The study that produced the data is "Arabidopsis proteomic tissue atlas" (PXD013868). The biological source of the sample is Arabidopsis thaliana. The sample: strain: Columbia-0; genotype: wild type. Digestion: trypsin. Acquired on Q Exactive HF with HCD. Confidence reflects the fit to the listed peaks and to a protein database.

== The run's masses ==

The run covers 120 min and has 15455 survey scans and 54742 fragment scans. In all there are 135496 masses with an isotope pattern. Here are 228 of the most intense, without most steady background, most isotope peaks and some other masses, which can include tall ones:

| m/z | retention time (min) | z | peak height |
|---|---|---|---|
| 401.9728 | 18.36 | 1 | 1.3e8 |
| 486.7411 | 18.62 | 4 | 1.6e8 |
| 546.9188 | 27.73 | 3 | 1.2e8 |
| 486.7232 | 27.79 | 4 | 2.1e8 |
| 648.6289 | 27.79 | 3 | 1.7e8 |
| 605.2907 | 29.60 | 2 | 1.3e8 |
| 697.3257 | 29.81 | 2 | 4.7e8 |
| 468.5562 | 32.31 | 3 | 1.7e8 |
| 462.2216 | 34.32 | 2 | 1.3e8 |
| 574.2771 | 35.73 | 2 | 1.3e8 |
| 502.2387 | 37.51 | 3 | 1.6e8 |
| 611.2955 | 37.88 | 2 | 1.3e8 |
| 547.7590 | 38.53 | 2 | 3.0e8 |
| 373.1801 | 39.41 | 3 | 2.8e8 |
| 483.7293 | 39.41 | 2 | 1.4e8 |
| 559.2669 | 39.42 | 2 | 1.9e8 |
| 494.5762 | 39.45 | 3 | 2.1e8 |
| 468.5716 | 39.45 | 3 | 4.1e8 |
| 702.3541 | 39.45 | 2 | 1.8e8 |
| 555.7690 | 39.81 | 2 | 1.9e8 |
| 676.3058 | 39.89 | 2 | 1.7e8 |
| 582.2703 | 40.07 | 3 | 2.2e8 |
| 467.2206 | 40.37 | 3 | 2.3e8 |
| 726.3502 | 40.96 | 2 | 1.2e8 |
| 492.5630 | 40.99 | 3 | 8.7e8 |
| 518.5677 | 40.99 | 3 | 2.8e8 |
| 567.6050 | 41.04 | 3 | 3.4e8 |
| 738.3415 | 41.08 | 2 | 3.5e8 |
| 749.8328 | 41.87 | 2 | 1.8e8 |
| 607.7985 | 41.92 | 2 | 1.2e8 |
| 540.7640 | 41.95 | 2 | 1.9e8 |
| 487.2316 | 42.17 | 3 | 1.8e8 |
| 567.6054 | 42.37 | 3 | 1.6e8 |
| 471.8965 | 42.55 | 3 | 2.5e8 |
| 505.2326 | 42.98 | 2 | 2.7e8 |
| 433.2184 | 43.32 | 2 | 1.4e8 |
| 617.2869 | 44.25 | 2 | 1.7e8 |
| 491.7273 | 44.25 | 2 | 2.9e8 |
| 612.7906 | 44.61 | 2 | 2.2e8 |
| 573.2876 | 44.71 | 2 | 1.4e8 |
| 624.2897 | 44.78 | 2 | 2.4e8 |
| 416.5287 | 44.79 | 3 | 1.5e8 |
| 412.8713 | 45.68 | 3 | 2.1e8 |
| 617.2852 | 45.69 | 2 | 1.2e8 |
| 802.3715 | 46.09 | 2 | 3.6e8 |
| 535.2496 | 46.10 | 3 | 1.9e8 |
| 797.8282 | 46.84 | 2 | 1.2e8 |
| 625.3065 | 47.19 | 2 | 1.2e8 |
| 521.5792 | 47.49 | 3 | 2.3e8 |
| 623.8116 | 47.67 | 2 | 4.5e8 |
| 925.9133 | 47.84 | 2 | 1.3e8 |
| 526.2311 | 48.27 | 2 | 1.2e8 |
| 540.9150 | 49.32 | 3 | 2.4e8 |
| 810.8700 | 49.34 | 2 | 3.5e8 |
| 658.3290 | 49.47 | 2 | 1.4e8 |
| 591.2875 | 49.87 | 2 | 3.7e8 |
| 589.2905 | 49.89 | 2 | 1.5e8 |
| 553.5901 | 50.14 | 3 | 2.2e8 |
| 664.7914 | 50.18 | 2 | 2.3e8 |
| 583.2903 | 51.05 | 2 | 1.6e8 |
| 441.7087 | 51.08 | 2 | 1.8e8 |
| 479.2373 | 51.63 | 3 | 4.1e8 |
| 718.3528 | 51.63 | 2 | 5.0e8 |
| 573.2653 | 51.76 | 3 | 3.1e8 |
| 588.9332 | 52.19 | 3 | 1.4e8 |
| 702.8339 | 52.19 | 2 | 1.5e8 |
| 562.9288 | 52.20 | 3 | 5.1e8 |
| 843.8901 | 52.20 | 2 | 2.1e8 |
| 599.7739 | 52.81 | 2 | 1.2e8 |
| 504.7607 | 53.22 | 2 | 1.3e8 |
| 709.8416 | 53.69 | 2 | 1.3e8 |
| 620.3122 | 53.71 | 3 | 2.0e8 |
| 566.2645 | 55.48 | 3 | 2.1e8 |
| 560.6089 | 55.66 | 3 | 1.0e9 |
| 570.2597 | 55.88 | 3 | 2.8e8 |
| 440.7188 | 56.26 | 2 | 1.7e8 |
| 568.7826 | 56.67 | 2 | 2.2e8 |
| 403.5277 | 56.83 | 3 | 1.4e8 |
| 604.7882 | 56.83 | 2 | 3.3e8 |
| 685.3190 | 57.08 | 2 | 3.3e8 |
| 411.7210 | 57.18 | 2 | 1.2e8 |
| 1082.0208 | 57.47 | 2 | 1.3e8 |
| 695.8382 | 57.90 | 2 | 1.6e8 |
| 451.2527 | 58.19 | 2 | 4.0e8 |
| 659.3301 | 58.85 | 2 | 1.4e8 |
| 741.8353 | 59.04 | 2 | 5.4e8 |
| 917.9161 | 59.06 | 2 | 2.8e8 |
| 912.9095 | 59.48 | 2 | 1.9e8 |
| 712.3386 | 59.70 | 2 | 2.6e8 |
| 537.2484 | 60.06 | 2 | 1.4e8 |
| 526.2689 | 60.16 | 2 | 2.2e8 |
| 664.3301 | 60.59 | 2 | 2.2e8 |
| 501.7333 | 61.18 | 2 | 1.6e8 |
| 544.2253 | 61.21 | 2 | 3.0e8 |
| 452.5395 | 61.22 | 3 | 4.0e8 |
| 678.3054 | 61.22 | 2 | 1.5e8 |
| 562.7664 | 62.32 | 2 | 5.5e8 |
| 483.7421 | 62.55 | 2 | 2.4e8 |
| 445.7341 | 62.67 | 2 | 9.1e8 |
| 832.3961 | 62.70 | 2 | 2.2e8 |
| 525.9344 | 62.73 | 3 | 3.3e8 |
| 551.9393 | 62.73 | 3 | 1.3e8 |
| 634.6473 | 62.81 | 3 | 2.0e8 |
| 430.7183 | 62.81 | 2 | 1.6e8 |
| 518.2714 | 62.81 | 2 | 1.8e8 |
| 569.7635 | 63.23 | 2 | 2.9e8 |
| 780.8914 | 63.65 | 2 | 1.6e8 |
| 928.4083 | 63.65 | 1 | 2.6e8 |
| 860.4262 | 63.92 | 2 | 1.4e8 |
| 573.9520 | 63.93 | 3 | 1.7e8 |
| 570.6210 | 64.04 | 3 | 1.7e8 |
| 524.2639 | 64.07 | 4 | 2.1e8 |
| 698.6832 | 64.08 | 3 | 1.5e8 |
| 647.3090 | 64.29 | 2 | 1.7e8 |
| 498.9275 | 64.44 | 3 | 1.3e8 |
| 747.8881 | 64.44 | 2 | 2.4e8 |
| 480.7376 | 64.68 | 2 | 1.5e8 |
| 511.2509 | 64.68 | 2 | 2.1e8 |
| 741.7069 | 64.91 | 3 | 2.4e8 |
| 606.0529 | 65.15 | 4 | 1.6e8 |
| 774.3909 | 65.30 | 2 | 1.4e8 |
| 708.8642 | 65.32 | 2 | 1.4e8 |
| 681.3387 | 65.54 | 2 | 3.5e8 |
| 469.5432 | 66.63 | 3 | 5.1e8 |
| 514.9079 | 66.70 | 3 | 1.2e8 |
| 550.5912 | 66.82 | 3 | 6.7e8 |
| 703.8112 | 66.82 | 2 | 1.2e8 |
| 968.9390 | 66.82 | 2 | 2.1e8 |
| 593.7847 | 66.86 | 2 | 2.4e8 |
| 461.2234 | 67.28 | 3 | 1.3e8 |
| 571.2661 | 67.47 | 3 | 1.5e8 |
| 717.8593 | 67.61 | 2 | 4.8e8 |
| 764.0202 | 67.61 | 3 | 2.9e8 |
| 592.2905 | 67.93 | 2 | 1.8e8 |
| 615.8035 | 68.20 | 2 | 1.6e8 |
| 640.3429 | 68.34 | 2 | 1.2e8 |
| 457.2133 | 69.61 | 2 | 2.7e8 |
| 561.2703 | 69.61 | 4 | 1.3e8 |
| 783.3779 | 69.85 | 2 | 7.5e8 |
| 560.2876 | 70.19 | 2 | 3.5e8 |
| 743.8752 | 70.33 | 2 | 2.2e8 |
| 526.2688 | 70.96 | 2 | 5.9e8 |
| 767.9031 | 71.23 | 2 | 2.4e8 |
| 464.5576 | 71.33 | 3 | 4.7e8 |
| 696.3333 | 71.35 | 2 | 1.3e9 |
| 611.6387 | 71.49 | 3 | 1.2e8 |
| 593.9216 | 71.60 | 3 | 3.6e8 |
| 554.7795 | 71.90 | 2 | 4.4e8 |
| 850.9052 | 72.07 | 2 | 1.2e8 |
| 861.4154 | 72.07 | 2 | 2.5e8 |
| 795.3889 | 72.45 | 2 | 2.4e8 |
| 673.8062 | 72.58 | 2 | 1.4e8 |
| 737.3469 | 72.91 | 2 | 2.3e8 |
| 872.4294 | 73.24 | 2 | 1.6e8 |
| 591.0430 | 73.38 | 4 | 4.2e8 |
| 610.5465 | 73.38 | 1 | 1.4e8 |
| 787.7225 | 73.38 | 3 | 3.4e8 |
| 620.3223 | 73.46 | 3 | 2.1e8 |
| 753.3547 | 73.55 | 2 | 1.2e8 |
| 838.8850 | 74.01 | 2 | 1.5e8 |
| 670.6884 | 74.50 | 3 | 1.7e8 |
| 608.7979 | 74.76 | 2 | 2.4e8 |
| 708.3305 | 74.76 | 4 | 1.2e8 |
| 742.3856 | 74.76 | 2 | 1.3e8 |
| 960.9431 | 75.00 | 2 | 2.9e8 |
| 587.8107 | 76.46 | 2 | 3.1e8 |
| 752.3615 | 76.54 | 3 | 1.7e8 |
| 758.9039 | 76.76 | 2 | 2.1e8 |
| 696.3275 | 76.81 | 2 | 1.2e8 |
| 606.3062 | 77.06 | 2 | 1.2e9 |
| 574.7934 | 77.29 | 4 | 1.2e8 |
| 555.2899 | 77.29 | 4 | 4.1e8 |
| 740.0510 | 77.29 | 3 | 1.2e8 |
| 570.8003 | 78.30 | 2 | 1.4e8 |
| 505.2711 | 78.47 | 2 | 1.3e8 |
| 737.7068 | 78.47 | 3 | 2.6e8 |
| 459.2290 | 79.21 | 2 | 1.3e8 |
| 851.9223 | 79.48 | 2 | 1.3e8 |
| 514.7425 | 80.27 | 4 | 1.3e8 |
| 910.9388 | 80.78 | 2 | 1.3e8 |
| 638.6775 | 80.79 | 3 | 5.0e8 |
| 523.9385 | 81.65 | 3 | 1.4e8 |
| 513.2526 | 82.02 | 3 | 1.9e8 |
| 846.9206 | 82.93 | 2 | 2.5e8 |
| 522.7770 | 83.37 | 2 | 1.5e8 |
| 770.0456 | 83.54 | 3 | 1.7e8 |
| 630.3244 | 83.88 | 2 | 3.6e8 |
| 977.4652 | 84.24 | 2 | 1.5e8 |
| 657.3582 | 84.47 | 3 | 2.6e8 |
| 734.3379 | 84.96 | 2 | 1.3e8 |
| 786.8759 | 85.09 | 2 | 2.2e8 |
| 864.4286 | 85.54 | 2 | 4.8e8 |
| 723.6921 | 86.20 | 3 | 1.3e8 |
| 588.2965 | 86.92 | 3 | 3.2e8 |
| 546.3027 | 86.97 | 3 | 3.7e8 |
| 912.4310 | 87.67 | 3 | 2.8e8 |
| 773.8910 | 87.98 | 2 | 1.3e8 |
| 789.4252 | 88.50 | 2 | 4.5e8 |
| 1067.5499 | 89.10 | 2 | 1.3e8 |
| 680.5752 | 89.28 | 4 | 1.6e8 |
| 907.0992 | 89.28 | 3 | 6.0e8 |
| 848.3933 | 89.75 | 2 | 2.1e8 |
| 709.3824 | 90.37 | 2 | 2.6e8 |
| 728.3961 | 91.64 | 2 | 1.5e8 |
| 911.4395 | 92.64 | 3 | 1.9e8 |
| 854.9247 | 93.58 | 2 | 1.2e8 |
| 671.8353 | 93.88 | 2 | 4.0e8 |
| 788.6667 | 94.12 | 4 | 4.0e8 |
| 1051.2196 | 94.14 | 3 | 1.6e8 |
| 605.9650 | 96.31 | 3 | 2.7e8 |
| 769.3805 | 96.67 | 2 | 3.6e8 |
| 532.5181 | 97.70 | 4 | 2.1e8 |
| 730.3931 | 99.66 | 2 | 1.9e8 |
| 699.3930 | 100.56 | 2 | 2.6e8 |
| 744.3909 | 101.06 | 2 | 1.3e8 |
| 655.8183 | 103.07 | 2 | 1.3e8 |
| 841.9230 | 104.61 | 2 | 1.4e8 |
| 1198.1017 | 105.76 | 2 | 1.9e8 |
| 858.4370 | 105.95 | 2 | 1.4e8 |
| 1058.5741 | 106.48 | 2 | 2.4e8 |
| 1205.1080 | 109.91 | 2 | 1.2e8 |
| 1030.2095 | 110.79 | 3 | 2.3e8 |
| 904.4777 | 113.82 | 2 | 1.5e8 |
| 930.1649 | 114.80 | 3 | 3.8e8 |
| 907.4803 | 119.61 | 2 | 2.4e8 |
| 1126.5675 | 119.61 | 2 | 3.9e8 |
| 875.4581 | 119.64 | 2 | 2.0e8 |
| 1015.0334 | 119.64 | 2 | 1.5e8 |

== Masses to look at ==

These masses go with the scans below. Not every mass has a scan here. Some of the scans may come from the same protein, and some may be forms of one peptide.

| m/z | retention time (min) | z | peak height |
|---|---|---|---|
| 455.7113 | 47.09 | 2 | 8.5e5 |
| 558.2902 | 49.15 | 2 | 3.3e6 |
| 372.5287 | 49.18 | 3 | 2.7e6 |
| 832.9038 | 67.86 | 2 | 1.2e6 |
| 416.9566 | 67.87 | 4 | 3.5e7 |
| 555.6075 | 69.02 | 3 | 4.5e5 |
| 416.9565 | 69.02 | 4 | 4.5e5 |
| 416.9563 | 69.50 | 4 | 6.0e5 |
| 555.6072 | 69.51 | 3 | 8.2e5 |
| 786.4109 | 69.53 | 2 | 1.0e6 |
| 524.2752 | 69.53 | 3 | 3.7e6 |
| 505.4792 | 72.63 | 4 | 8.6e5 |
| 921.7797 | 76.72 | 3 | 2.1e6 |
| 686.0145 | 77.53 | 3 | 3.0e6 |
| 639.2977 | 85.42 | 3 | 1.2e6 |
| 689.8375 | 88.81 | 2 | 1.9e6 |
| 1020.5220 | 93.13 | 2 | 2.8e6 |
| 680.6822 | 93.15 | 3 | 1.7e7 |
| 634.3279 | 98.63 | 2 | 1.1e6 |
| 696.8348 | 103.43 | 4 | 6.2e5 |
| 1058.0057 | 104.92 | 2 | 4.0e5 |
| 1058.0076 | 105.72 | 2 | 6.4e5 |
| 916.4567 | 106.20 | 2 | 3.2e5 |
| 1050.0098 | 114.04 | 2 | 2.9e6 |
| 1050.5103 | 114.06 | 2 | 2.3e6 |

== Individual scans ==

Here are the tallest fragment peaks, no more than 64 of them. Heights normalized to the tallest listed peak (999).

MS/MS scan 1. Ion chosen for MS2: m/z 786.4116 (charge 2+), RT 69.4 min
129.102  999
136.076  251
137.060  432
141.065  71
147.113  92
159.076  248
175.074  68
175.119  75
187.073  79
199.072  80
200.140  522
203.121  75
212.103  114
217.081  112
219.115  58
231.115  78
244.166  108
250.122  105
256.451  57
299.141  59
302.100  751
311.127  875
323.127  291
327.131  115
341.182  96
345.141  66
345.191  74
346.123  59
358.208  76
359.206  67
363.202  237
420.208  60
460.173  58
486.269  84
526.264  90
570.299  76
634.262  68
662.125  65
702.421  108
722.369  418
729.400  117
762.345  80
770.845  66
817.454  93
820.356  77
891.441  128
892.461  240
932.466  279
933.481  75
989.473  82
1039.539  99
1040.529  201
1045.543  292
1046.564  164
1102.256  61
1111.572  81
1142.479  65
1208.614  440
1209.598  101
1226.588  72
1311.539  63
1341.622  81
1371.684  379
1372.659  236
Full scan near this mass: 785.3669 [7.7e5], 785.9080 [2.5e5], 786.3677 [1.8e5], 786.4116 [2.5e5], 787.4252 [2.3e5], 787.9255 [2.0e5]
Call: AKYYLDDTAEIIR picked at isotope +1 99%
Source protein: Alpha,alpha-trehalose-phosphate synthase [UDP-forming] 5 (TPS5, O23617)
Annotated peaks: {"200.140": "b2", "1208.614": "y10", "1371.684": "y11", "1045.543": "y9", "932.466": "y8", "136.076": "Y immonium", "363.202": "b3", "702.421": "y6", "817.454": "y7", "526.264": "b4", "175.119": "y1", "345.191": "b3-H2O"}

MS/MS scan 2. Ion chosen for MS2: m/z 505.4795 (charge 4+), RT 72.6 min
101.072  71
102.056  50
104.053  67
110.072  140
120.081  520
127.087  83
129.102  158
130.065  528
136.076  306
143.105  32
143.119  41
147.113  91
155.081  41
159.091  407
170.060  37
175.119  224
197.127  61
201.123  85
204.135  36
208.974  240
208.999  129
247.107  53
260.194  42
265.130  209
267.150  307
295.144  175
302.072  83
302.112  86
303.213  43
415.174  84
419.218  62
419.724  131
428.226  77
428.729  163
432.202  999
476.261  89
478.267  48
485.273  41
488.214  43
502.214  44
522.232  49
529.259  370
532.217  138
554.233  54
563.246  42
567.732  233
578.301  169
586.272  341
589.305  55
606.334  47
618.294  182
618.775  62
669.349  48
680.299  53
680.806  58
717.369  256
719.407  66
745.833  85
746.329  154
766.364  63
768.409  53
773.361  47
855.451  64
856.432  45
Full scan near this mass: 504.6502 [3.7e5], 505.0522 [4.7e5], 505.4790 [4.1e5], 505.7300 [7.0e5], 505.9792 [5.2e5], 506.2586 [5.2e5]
Call: MPWHDVHC[Carbamidomethyl]ALWGPPC[Carbamidomethyl]R 90%
Source protein: Phospholipase D zeta 1 (PLDZETA1, Q9LRZ5) (or a close relative)
Annotated peaks: {"432.202": "y3", "159.091": "W immonium", "529.259": "y4", "586.272": "y5", "567.732": "b9(2+)", "175.119": "y1", "265.130": "y4(2+)", "746.329": "b12(2+) 13C", "110.072": "H immonium", "532.217": "b8(2+)", "745.833": "b12(2+)", "415.174": "b3", "428.226": "int. ALWG", "104.053": "M immonium", "618.775": "y10-NH3(2+)"}

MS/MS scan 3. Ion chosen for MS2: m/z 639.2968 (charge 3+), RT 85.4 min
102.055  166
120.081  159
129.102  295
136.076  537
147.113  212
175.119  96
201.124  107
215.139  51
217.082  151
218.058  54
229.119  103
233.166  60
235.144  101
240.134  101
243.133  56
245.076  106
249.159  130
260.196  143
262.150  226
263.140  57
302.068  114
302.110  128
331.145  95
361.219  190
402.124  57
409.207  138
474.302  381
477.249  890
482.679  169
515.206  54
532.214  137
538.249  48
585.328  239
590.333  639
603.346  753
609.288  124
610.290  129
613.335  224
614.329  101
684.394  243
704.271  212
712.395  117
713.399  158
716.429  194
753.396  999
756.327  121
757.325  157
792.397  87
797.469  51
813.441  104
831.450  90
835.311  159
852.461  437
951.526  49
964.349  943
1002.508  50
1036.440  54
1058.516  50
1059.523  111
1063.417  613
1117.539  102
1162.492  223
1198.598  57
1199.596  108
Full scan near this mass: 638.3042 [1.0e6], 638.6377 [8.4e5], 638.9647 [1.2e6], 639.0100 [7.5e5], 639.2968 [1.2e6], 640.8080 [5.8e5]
Call: DGMREDMEVVYIGC[Carbamidomethyl]LK picked at isotope +1 99%
Source protein: Alpha,alpha-trehalose-phosphate synthase [UDP-forming] 5 (TPS5, O23617)
Annotated peaks: {"753.396": "y6", "964.349": "b8", "477.249": "y4", "590.333": "y5", "1063.417": "b9", "136.076": "Y immonium", "852.461": "y7", "129.102": "y1-H2O", "1162.492": "b10", "704.271": "b6", "147.113": "y1", "482.679": "b8(2+)", "102.055": "E immonium", "835.311": "b7", "217.082": "int. ED-CO", "260.196": "y2", "532.214": "b9(2+)", "201.124": "int. EV-CO", "245.076": "int. ED", "229.119": "int. EV", "235.144": "int. VY-CO", "331.145": "int. IGC[Carbamidomethyl]", "263.140": "int. VY", "218.058": "int. GC[Carbamidomethyl]", "951.526": "y8"}

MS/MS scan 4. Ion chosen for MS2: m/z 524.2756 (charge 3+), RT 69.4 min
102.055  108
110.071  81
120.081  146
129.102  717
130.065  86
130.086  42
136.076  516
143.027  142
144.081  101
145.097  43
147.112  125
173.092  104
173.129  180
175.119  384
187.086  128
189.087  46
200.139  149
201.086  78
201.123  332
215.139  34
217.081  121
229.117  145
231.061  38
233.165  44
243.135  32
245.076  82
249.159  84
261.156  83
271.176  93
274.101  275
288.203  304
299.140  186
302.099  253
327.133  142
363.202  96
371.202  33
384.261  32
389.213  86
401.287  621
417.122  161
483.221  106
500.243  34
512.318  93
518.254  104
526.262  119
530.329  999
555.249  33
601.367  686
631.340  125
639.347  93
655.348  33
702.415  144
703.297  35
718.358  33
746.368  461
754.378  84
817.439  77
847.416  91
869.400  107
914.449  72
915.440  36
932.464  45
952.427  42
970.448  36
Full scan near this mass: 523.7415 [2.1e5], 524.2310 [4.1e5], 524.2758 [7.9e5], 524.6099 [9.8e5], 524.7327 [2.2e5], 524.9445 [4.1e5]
Call: AKYYLDDTAEIIR 99%
Source protein: Alpha,alpha-trehalose-phosphate synthase [UDP-forming] 5 (TPS5, O23617)
Annotated peaks: {"530.329": "y4", "601.367": "y5", "401.287": "y3", "136.076": "Y immonium", "175.119": "y1", "201.123": "int. LD-CO", "288.203": "y2", "299.140": "int. YY-CO", "200.139": "b2", "229.117": "int. LD", "702.415": "y6", "327.133": "int. YY", "217.081": "int. DT", "526.262": "b4", "102.055": "E immonium", "869.400": "b7", "173.092": "int. TA", "363.202": "b3", "271.176": "y2-NH3", "512.318": "y4-H2O", "639.347": "b5", "754.378": "b6", "201.086": "int. AE", "817.439": "y7", "914.449": "y8-H2O", "189.087": "int. DT-CO", "932.464": "y8", "145.097": "int. TA-CO", "231.061": "int. DD", "970.448": "b8", "915.440": "y8-NH3", "215.139": "int. EI-CO", "243.135": "int. EI", "384.261": "y3-NH3"}

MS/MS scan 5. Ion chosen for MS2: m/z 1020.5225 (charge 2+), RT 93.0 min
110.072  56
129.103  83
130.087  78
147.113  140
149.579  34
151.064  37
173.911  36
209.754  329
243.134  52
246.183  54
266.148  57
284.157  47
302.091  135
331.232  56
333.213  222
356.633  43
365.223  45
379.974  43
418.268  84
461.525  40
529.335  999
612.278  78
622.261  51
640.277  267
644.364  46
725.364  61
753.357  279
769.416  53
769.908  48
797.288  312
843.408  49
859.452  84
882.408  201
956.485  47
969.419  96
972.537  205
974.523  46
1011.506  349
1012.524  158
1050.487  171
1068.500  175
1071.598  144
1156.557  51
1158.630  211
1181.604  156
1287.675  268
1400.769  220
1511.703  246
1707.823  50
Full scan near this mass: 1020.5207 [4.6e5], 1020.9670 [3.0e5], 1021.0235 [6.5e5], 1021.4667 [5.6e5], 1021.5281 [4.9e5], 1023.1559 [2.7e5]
Call: ELMEHLESVLTNDPVSVK 99%
Source protein: Alpha,alpha-trehalose-phosphate synthase [UDP-forming] 5 (TPS5, O23617)
Annotated peaks: {"529.335": "y5", "1011.506": "precursor-H2O(2+)", "753.357": "b6", "1287.675": "y12", "640.277": "b5", "1511.703": "b13", "333.213": "y3", "1400.769": "y13", "1158.630": "y11", "972.537": "y9", "882.408": "b7", "1068.500": "b9", "1050.487": "b9-H2O", "1181.604": "b10", "1071.598": "y10", "147.113": "y1", "859.452": "y8", "129.103": "y1-H2O", "612.278": "a5", "130.087": "y1-NH3", "725.364": "a6", "110.072": "H immonium", "246.183": "y2", "769.416": "y14(2+)", "243.134": "b2", "622.261": "b5-H2O", "1707.823": "b15", "644.364": "y6"}

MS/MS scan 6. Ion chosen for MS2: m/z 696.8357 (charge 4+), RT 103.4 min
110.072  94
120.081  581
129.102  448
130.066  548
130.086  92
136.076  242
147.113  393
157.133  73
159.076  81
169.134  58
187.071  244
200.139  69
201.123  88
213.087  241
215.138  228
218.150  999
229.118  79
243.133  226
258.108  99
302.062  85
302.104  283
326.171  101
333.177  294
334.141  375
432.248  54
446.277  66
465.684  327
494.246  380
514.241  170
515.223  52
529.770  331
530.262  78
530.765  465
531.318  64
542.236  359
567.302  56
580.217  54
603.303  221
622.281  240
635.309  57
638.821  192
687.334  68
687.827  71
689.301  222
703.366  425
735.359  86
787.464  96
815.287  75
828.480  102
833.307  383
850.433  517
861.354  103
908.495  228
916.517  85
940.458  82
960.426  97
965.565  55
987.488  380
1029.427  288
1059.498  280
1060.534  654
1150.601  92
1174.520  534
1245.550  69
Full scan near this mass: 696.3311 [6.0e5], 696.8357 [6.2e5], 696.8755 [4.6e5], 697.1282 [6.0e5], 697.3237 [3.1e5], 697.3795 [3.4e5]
Call: no confident match
A peptide near this m/z would explain some peaks: DAFAHFGDVVDAK (2+, m/z 696.33): y1 147.113, b2 187.071, y2 218.150, y3 333.177, b3 334.141, y4 432.248, b5 542.236, b6 689.301, y7 703.366, y8 850.433, b8 861.354, b9 960.426, y9 987.488, b11 1174.520, b12 1245.550

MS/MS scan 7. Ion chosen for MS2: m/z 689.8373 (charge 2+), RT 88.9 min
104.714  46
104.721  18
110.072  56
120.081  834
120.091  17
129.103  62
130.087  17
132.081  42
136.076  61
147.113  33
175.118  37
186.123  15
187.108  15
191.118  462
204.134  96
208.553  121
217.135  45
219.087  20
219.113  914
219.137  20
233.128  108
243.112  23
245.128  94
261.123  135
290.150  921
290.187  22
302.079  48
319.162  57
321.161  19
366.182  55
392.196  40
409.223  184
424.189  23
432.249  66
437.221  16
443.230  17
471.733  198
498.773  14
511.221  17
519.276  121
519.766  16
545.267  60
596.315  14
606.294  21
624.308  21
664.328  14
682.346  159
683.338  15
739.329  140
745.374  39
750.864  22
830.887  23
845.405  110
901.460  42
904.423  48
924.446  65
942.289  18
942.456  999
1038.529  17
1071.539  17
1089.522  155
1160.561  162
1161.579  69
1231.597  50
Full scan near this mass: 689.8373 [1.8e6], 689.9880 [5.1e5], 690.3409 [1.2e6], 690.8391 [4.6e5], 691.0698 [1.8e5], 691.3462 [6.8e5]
Call: FAAFPYYSLDGK 99%
Source protein: Transcription termination factor MTERF5, chloroplastic (MTERF5, F4JVI3)
Annotated peaks: {"942.456": "y8", "290.150": "b3", "219.113": "b2", "120.081": "F immonium", "191.118": "a2", "471.733": "y8(2+)", "409.223": "a4", "1160.561": "y10", "682.346": "y6", "1089.522": "y9", "739.329": "int. PYYSLD", "261.123": "int. PY", "519.276": "y5", "845.405": "y7", "233.128": "int. PY-CO", "204.134": "y2", "245.128": "int. FP", "432.249": "y4", "924.446": "y8-H2O", "129.103": "y1-H2O", "136.076": "Y immonium", "545.267": "y9(2+)", "319.162": "y3", "1231.597": "y11", "217.135": "int. FP-CO", "147.113": "y1", "424.189": "int. PYY", "511.221": "int. PYYS", "130.087": "y1-NH3", "437.221": "b4", "186.123": "y2-H2O", "187.108": "y2-NH3", "664.328": "y6-H2O"}

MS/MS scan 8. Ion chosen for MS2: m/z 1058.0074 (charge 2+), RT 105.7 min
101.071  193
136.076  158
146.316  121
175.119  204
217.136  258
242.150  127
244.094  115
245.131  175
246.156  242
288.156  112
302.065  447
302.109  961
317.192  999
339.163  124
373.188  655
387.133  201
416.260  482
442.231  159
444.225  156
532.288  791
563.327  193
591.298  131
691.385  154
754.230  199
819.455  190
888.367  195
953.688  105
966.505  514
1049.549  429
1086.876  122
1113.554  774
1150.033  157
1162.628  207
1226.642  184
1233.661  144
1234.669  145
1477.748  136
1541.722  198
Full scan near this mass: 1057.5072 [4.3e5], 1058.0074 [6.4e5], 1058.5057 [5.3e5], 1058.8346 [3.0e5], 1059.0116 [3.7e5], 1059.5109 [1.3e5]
Call: MLQAEEDAIM[Oxidation]FQQFVAAR picked at isotope +1 99%
Source protein: Peptide-N(4)-(N-acetyl-beta-glucosaminyl)asparagine amidase (PNG1, Q9FGY9)
Annotated peaks: {"317.192": "y3", "1113.554": "y9", "373.188": "b3", "966.505": "y8", "416.260": "y4", "1049.549": "y9-CH4SO", "217.136": "a2", "246.156": "y2", "1162.628": "y10-CH4SO", "175.119": "y1", "1541.722": "y13", "888.367": "b8", "101.071": "Q immonium", "563.327": "y5", "819.455": "y7", "1226.642": "y10", "245.131": "b2", "442.231": "int. LQAE", "444.225": "b4", "691.385": "y6", "1234.669": "y11-CH4SO 13C", "1233.661": "y11-CH4SO", "242.150": "int. LQ"}

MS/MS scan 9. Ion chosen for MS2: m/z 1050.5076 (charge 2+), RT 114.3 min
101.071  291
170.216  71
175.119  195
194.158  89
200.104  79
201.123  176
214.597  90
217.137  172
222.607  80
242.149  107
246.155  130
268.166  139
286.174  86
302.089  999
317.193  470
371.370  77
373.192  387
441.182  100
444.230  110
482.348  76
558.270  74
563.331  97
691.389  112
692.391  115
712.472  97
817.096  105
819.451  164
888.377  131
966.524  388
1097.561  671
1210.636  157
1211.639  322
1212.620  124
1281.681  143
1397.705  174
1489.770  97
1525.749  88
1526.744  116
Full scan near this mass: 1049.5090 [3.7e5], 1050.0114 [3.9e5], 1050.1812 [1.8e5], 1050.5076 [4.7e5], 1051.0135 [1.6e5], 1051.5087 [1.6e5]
Call: MLQAEEDAIMFQQFVAAR picked at isotope +2 99%
Source protein: Peptide-N(4)-(N-acetyl-beta-glucosaminyl)asparagine amidase (PNG1, Q9FGY9)
Annotated peaks: {"1097.561": "y9", "317.193": "y3", "966.524": "y8", "373.192": "b3", "1211.639": "y10 13C", "101.071": "Q immonium", "175.119": "y1", "217.137": "a2", "819.451": "y7", "1210.636": "y10", "1281.681": "y11", "888.377": "b8", "246.155": "y2", "1526.744": "y13 13C", "692.391": "y6 13C", "691.389": "y6", "444.230": "b4", "242.149": "int. LQ", "563.331": "y5", "1525.749": "y13", "200.104": "int. QA"}

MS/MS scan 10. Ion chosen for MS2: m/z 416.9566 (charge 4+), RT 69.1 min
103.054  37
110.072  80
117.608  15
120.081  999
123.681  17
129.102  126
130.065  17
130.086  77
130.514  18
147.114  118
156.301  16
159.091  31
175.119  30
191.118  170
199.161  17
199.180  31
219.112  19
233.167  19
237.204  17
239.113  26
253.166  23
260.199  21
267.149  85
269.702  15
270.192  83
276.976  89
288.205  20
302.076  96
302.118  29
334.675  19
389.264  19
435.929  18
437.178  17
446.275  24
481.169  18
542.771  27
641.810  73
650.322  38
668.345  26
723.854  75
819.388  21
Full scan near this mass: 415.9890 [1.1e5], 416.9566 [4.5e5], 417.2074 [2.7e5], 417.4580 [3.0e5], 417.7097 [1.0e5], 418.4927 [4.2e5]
Call: AFFNTHKEEDWLK 99%
Source protein: Serrate RNA effector molecule (SE, Q9ZVD0)
Annotated peaks: {"120.081": "F immonium", "191.118": "a2", "129.102": "y1-H2O", "147.114": "y1", "110.072": "H immonium", "130.086": "y1-NH3", "723.854": "y11(2+)", "641.810": "y10-NH3(2+)", "650.322": "y10(2+)", "159.091": "W immonium", "542.771": "y8(2+)", "239.113": "int. TH", "446.275": "y3", "260.199": "y2", "819.388": "y6", "219.112": "b2"}

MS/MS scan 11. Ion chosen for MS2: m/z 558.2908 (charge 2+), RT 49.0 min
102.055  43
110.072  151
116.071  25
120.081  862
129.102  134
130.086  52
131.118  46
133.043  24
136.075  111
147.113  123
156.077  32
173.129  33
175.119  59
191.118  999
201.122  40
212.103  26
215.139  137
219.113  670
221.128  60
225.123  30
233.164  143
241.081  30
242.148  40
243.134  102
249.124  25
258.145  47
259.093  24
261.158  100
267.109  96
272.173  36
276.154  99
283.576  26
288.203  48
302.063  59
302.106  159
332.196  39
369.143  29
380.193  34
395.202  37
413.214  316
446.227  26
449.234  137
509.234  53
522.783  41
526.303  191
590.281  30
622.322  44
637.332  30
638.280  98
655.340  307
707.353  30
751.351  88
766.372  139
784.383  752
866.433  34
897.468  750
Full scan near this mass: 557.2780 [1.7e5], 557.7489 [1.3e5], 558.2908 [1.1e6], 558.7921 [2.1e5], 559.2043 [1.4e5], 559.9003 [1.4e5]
Call: AFIEEIHEK 99%
Source protein: Phospholipase D zeta 1 (PLDZETA1, Q9LRZ5)
Annotated peaks: {"191.118": "a2", "120.081": "F immonium", "784.383": "y6", "897.468": "y7", "219.113": "b2", "413.214": "y3", "655.340": "y5", "526.303": "y4", "110.072": "H immonium", "233.164": "int. FI-CO", "766.372": "y6-H2O", "449.234": "y7(2+)", "215.139": "int. IE-CO", "129.102": "y1-H2O", "147.113": "y1", "243.134": "int. IE", "261.158": "int. FI", "276.154": "y2", "267.109": "int. HE", "509.234": "int. EEIH", "130.086": "y1-NH3", "258.145": "y2-H2O", "102.055": "E immonium", "332.196": "b3", "395.202": "y3-H2O", "380.193": "int. EIH", "225.123": "int. IE-H2O", "590.281": "b5", "637.332": "y5-H2O", "241.081": "int. EE-H2O", "259.093": "int. EE"}

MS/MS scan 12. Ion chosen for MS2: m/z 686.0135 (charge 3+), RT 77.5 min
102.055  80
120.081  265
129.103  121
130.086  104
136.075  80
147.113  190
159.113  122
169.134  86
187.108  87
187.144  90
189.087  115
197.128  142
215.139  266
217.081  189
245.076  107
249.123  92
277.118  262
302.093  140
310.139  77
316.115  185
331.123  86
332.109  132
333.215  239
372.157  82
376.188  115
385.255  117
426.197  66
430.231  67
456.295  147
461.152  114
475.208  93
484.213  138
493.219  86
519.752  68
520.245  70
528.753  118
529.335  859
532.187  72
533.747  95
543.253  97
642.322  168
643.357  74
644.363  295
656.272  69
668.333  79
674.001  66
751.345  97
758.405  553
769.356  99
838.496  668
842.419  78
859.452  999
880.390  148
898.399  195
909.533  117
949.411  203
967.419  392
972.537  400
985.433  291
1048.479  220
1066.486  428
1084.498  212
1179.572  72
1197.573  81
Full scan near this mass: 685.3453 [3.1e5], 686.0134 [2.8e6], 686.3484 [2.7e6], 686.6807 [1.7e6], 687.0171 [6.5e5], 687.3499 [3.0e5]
Compared with scan 5, the neutral mass is about 15.99 Da heavier. Recurring here: that scan's y1, y3, y5, y6, y8 and y9. Shifted by that mass: that scan's b5 to 656.272, b6 to 769.356, b7 to 898.399, b9 to 1084.498, b10 to 1197.573.
Call: ELM[Oxidation]EHLESVLTNDPVSVK 99%
Source protein: Alpha,alpha-trehalose-phosphate synthase [UDP-forming] 5 (TPS5, O23617)
Annotated peaks: {"859.452": "y8", "529.335": "y5", "758.405": "y7", "1066.486": "b9-H2O", "972.537": "y9", "967.419": "b8-H2O", "644.363": "y6", "985.433": "b8", "215.139": "a2", "333.215": "y3", "1084.498": "b9", "898.399": "b7", "147.113": "y1", "880.390": "b7-H2O", "197.128": "int. PV", "484.213": "b8-H2O(2+)", "159.113": "int. SV-CO", "129.103": "y1-H2O", "130.086": "y1-NH3", "769.356": "b6", "751.345": "b6-H2O", "533.747": "b9-H2O(2+)", "187.108": "int. SV", "493.219": "b8(2+)", "331.123": "int. TND", "169.134": "int. PV-CO", "372.157": "b3-H2O", "1197.573": "b10", "102.055": "a1", "842.419": "y8-NH3", "1179.572": "b10-H2O", "656.272": "b5", "430.231": "y8(2+)", "426.197": "int. NDPV"}
Probably co-isolated: SEDEAPVWAPLR (2+, m/z 685.34): b2 217.081, b3 332.109, y3 385.255, y4 456.295, b4 461.152, b5 532.187, y7 838.496, y8 909.533

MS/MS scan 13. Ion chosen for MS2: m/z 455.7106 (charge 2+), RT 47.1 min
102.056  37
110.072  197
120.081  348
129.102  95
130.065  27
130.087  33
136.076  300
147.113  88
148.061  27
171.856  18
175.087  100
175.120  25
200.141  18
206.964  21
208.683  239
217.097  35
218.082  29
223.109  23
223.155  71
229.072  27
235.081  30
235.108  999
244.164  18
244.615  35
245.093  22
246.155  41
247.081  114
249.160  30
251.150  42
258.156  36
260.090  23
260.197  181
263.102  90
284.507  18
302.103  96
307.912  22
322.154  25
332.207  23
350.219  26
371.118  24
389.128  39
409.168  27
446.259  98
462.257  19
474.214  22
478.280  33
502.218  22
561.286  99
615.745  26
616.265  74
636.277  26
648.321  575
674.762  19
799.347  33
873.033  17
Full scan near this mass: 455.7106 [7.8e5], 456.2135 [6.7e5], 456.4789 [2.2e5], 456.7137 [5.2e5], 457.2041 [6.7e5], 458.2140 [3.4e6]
Call: DFSDGELK 99%
Source protein: Ran-binding protein 1 homolog b (RANBP1B, Q8RWG8) (or a close relative)
Annotated peaks: {"235.108": "a2", "648.321": "y6", "120.081": "F immonium", "260.197": "y2", "561.286": "y5", "446.259": "y4", "129.102": "y1-H2O", "263.102": "b2", "147.113": "y1", "389.128": "int. SDGE", "102.056": "E immonium", "130.087": "y1-NH3", "245.093": "b2-H2O"}

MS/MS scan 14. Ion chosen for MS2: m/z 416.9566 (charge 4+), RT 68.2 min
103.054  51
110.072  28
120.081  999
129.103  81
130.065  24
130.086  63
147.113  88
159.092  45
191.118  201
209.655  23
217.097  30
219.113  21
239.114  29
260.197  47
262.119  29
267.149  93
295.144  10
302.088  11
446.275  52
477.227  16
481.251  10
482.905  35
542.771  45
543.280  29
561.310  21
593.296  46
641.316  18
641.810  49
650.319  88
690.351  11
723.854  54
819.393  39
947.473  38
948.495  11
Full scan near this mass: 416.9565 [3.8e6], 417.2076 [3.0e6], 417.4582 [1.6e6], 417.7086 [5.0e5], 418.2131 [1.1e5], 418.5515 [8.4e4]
Same precursor as scan 10. Recurring here: that scan's b2, y1, y2, y3, y6, y8(2+), y10(2+) and y11(2+).
Call: AFFNTHKEEDWLK 99%
Source protein: Serrate RNA effector molecule (SE, Q9ZVD0)
Annotated peaks: {"120.081": "F immonium", "191.118": "a2", "267.149": "int. FF-CO", "650.319": "y10(2+)", "147.113": "y1", "129.103": "y1-H2O", "130.086": "y1-NH3", "723.854": "y11(2+)", "446.275": "y3", "641.810": "y10-NH3(2+)", "260.197": "y2", "593.296": "y9(2+)", "159.092": "W immonium", "542.771": "y8(2+)", "819.393": "y6", "947.473": "y7", "482.905": "y11(3+)", "239.114": "int. TH", "262.119": "int. FN", "110.072": "H immonium", "561.310": "y4", "219.113": "b2", "641.316": "y10-H2O(2+)", "690.351": "y5", "295.144": "int. FF", "481.251": "int. NTHK"}

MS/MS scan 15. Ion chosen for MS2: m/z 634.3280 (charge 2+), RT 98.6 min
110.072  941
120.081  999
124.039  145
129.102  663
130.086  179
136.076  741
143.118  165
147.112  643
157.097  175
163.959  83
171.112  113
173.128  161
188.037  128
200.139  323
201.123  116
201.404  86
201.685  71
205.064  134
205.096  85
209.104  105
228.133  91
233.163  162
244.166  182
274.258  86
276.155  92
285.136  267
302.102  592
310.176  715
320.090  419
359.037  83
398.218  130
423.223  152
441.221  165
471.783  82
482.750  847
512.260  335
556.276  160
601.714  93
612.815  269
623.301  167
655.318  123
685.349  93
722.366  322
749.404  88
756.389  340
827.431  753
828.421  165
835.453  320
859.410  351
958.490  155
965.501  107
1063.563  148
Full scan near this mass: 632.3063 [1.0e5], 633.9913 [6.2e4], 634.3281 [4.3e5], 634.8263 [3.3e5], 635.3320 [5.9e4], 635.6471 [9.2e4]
Call: [Carbamyl]-LFHAAEFVYK 90%
Source protein: Serrate RNA effector molecule (SE, Q9ZVD0)
Annotated peaks: {"120.081": "F immonium", "110.072": "H immonium", "482.750": "y8(2+)", "827.431": "y7", "136.076": "Y immonium", "310.176": "y2", "129.102": "a1", "147.112": "y1", "859.410": "b7", "756.389": "y6", "512.260": "b4", "285.136": "int. FH", "130.086": "y1-NH3", "157.097": "b1", "441.221": "b3", "556.276": "y9(2+)", "958.490": "b8", "209.104": "int. HA", "685.349": "y5"}

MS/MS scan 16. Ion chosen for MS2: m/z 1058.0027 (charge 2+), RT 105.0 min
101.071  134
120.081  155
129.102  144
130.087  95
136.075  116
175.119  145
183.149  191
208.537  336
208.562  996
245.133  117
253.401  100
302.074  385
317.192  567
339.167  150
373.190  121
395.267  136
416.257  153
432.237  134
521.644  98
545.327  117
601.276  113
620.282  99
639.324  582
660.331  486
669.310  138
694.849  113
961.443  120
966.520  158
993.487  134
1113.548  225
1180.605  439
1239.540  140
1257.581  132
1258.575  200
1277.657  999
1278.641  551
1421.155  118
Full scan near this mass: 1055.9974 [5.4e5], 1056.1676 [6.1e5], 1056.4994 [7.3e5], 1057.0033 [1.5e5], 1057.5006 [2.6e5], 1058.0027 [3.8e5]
Call: MLQAEEDAIM[Oxidation]FQQFVAAR picked at isotope +1 85%; something else 15%
Source protein: Peptide-N(4)-(N-acetyl-beta-glucosaminyl)asparagine amidase (PNG1, Q9FGY9)
Annotated peaks: {"317.192": "y3", "1113.548": "y9", "966.520": "y8", "120.081": "F immonium", "416.257": "y4", "175.119": "y1", "101.071": "Q immonium", "373.190": "b3", "245.133": "b2"}

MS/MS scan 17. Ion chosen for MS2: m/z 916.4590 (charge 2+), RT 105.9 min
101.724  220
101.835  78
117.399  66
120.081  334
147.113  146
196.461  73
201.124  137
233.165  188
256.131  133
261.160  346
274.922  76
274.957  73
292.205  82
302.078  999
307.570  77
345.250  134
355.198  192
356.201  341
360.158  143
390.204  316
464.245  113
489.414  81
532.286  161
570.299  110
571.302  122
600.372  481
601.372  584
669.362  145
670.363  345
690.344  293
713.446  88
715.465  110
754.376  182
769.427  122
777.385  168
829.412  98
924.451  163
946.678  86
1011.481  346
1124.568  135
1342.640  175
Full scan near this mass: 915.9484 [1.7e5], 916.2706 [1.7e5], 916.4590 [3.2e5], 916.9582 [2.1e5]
Call: FLEVSMLSFSPEYGPK picked at isotope +1 99%
Source protein: Phospholipase D zeta 1 (PLDZETA1, Q9LRZ5)
Annotated peaks: {"261.160": "b2", "1011.481": "y9", "120.081": "F immonium", "390.204": "b3", "690.344": "y6", "233.165": "a2", "1342.640": "y12", "777.385": "y7", "924.451": "y8", "147.113": "y1", "1124.568": "y10", "464.245": "y4"}

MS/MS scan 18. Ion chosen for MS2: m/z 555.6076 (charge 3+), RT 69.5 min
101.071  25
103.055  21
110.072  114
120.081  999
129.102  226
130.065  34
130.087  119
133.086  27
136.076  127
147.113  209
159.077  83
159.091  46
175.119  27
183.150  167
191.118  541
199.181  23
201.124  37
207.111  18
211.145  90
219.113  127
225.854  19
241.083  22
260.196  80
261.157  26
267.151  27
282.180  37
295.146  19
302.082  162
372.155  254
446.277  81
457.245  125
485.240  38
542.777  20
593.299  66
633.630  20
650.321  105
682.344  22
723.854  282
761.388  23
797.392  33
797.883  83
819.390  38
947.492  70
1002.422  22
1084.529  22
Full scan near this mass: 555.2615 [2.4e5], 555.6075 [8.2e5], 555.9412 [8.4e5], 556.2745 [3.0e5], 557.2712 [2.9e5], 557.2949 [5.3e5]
Same neutral mass as scan 10, at another charge and at about the same time. Recurring here: scan 10's b2, y1, y2, y3, y6, y8(2+), y10(2+) and y11(2+).
Call: AFFNTHKEEDWLK 99%
Source protein: Serrate RNA effector molecule (SE, Q9ZVD0)
Annotated peaks: {"120.081": "F immonium", "191.118": "a2", "723.854": "y11(2+)", "129.102": "y1-H2O", "147.113": "y1", "219.113": "b2", "130.087": "y1-NH3", "110.072": "H immonium", "650.321": "y10(2+)", "446.277": "y3", "260.196": "y2", "947.492": "y7", "593.299": "y9(2+)", "159.091": "W immonium", "819.390": "y6", "797.392": "y12(2+)", "267.151": "int. FF-CO", "1084.529": "y8", "542.777": "y8(2+)", "295.146": "int. FF"}

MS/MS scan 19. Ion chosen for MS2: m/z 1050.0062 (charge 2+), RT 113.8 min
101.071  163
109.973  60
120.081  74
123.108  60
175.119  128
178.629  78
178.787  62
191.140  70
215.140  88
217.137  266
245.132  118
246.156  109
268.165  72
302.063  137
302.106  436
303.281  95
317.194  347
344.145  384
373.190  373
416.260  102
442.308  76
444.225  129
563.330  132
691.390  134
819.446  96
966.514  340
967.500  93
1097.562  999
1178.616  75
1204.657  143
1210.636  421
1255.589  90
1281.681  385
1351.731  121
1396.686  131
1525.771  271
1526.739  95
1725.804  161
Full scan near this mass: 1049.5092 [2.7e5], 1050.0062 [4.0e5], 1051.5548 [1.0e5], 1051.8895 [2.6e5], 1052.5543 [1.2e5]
Call: MLQAEEDAIMFQQFVAAR picked at isotope +1 99%
Source protein: Peptide-N(4)-(N-acetyl-beta-glucosaminyl)asparagine amidase (PNG1, Q9FGY9)
Annotated peaks: {"1097.562": "y9", "1210.636": "y10", "1281.681": "y11", "373.190": "b3", "317.194": "y3", "966.514": "y8", "217.137": "a2", "101.071": "Q immonium", "1725.804": "y15", "691.390": "y6", "563.330": "y5", "1396.686": "y12", "444.225": "b4", "175.119": "y1", "245.132": "b2", "246.156": "y2", "416.260": "y4", "819.446": "y7", "120.081": "F immonium"}

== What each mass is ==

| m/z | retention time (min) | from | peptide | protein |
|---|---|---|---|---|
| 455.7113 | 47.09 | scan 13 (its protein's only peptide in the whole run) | DFSDGELK | RANBP1B (or a close relative) (rests on one peptide) |
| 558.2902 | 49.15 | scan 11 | AFIEEIHEK | PLDZETA1 |
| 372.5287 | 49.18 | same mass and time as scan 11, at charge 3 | AFIEEIHEK | PLDZETA1 |
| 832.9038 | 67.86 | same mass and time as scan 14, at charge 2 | AFFNTHKEEDWLK | SE |
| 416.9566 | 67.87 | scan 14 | AFFNTHKEEDWLK | SE |
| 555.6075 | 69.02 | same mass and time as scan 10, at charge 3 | AFFNTHKEEDWLK | SE |
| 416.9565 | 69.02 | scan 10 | AFFNTHKEEDWLK | SE |
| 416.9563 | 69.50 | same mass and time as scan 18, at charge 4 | AFFNTHKEEDWLK | SE |
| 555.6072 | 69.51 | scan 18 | AFFNTHKEEDWLK | SE |
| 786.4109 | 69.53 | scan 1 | AKYYLDDTAEIIR picked at isotope +1 | TPS5 |
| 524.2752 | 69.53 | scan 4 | AKYYLDDTAEIIR | TPS5 |
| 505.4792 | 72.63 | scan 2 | MPWHDVHC[Carbamidomethyl]ALWGPPC[Carbamidomethyl]R | PLDZETA1 (or a close relative) |
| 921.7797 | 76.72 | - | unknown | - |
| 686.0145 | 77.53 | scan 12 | ELM[Oxidation]EHLESVLTNDPVSVK | TPS5 |
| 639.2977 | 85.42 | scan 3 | DGMREDMEVVYIGC[Carbamidomethyl]LK picked at isotope +1 | TPS5 |
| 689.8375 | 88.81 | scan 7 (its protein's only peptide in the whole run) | FAAFPYYSLDGK | MTERF5 (rests on one peptide) |
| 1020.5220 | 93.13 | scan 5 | ELMEHLESVLTNDPVSVK | TPS5 |
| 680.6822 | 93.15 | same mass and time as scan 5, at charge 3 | ELMEHLESVLTNDPVSVK | TPS5 |
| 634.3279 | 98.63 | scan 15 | [Carbamyl]-LFHAAEFVYK | SE |
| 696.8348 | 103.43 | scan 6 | unknown | - |
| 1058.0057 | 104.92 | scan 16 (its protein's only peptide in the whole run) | MLQAEEDAIM[Oxidation]FQQFVAAR picked at isotope +1 | PNG1 (rests on one peptide) |
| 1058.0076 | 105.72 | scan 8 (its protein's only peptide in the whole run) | MLQAEEDAIM[Oxidation]FQQFVAAR picked at isotope +1 | PNG1 (rests on one peptide) |
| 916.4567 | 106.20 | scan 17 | FLEVSMLSFSPEYGPK picked at isotope +1 | PLDZETA1 |
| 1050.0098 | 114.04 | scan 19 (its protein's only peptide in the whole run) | MLQAEEDAIMFQQFVAAR picked at isotope +1 | PNG1 (rests on one peptide) |
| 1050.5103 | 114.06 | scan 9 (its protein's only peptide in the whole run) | MLQAEEDAIMFQQFVAAR picked at isotope +2 | PNG1 (rests on one peptide) |

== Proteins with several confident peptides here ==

- Scans 1, 3, 4, 5 and 12: 3 peptides of Alpha,alpha-trehalose-phosphate synthase [UDP-forming] 5 (TPS5, O23617). These scans cover residues 96-111, 726-743 and 822-834 of its 862 residues.
- Scans 2, 11 and 17: 3 peptides of Phospholipase D zeta 1 (PLDZETA1, Q9LRZ5). These scans cover residues 103-111, 200-215 and 552-567 of its 1096 residues. 1 of the peptides could also come from a close relative.
- Scans 10, 14, 15 and 18: 2 peptides of Serrate RNA effector molecule (SE, Q9ZVD0). These scans cover residues 232-244 and 508-517 of its 720 residues.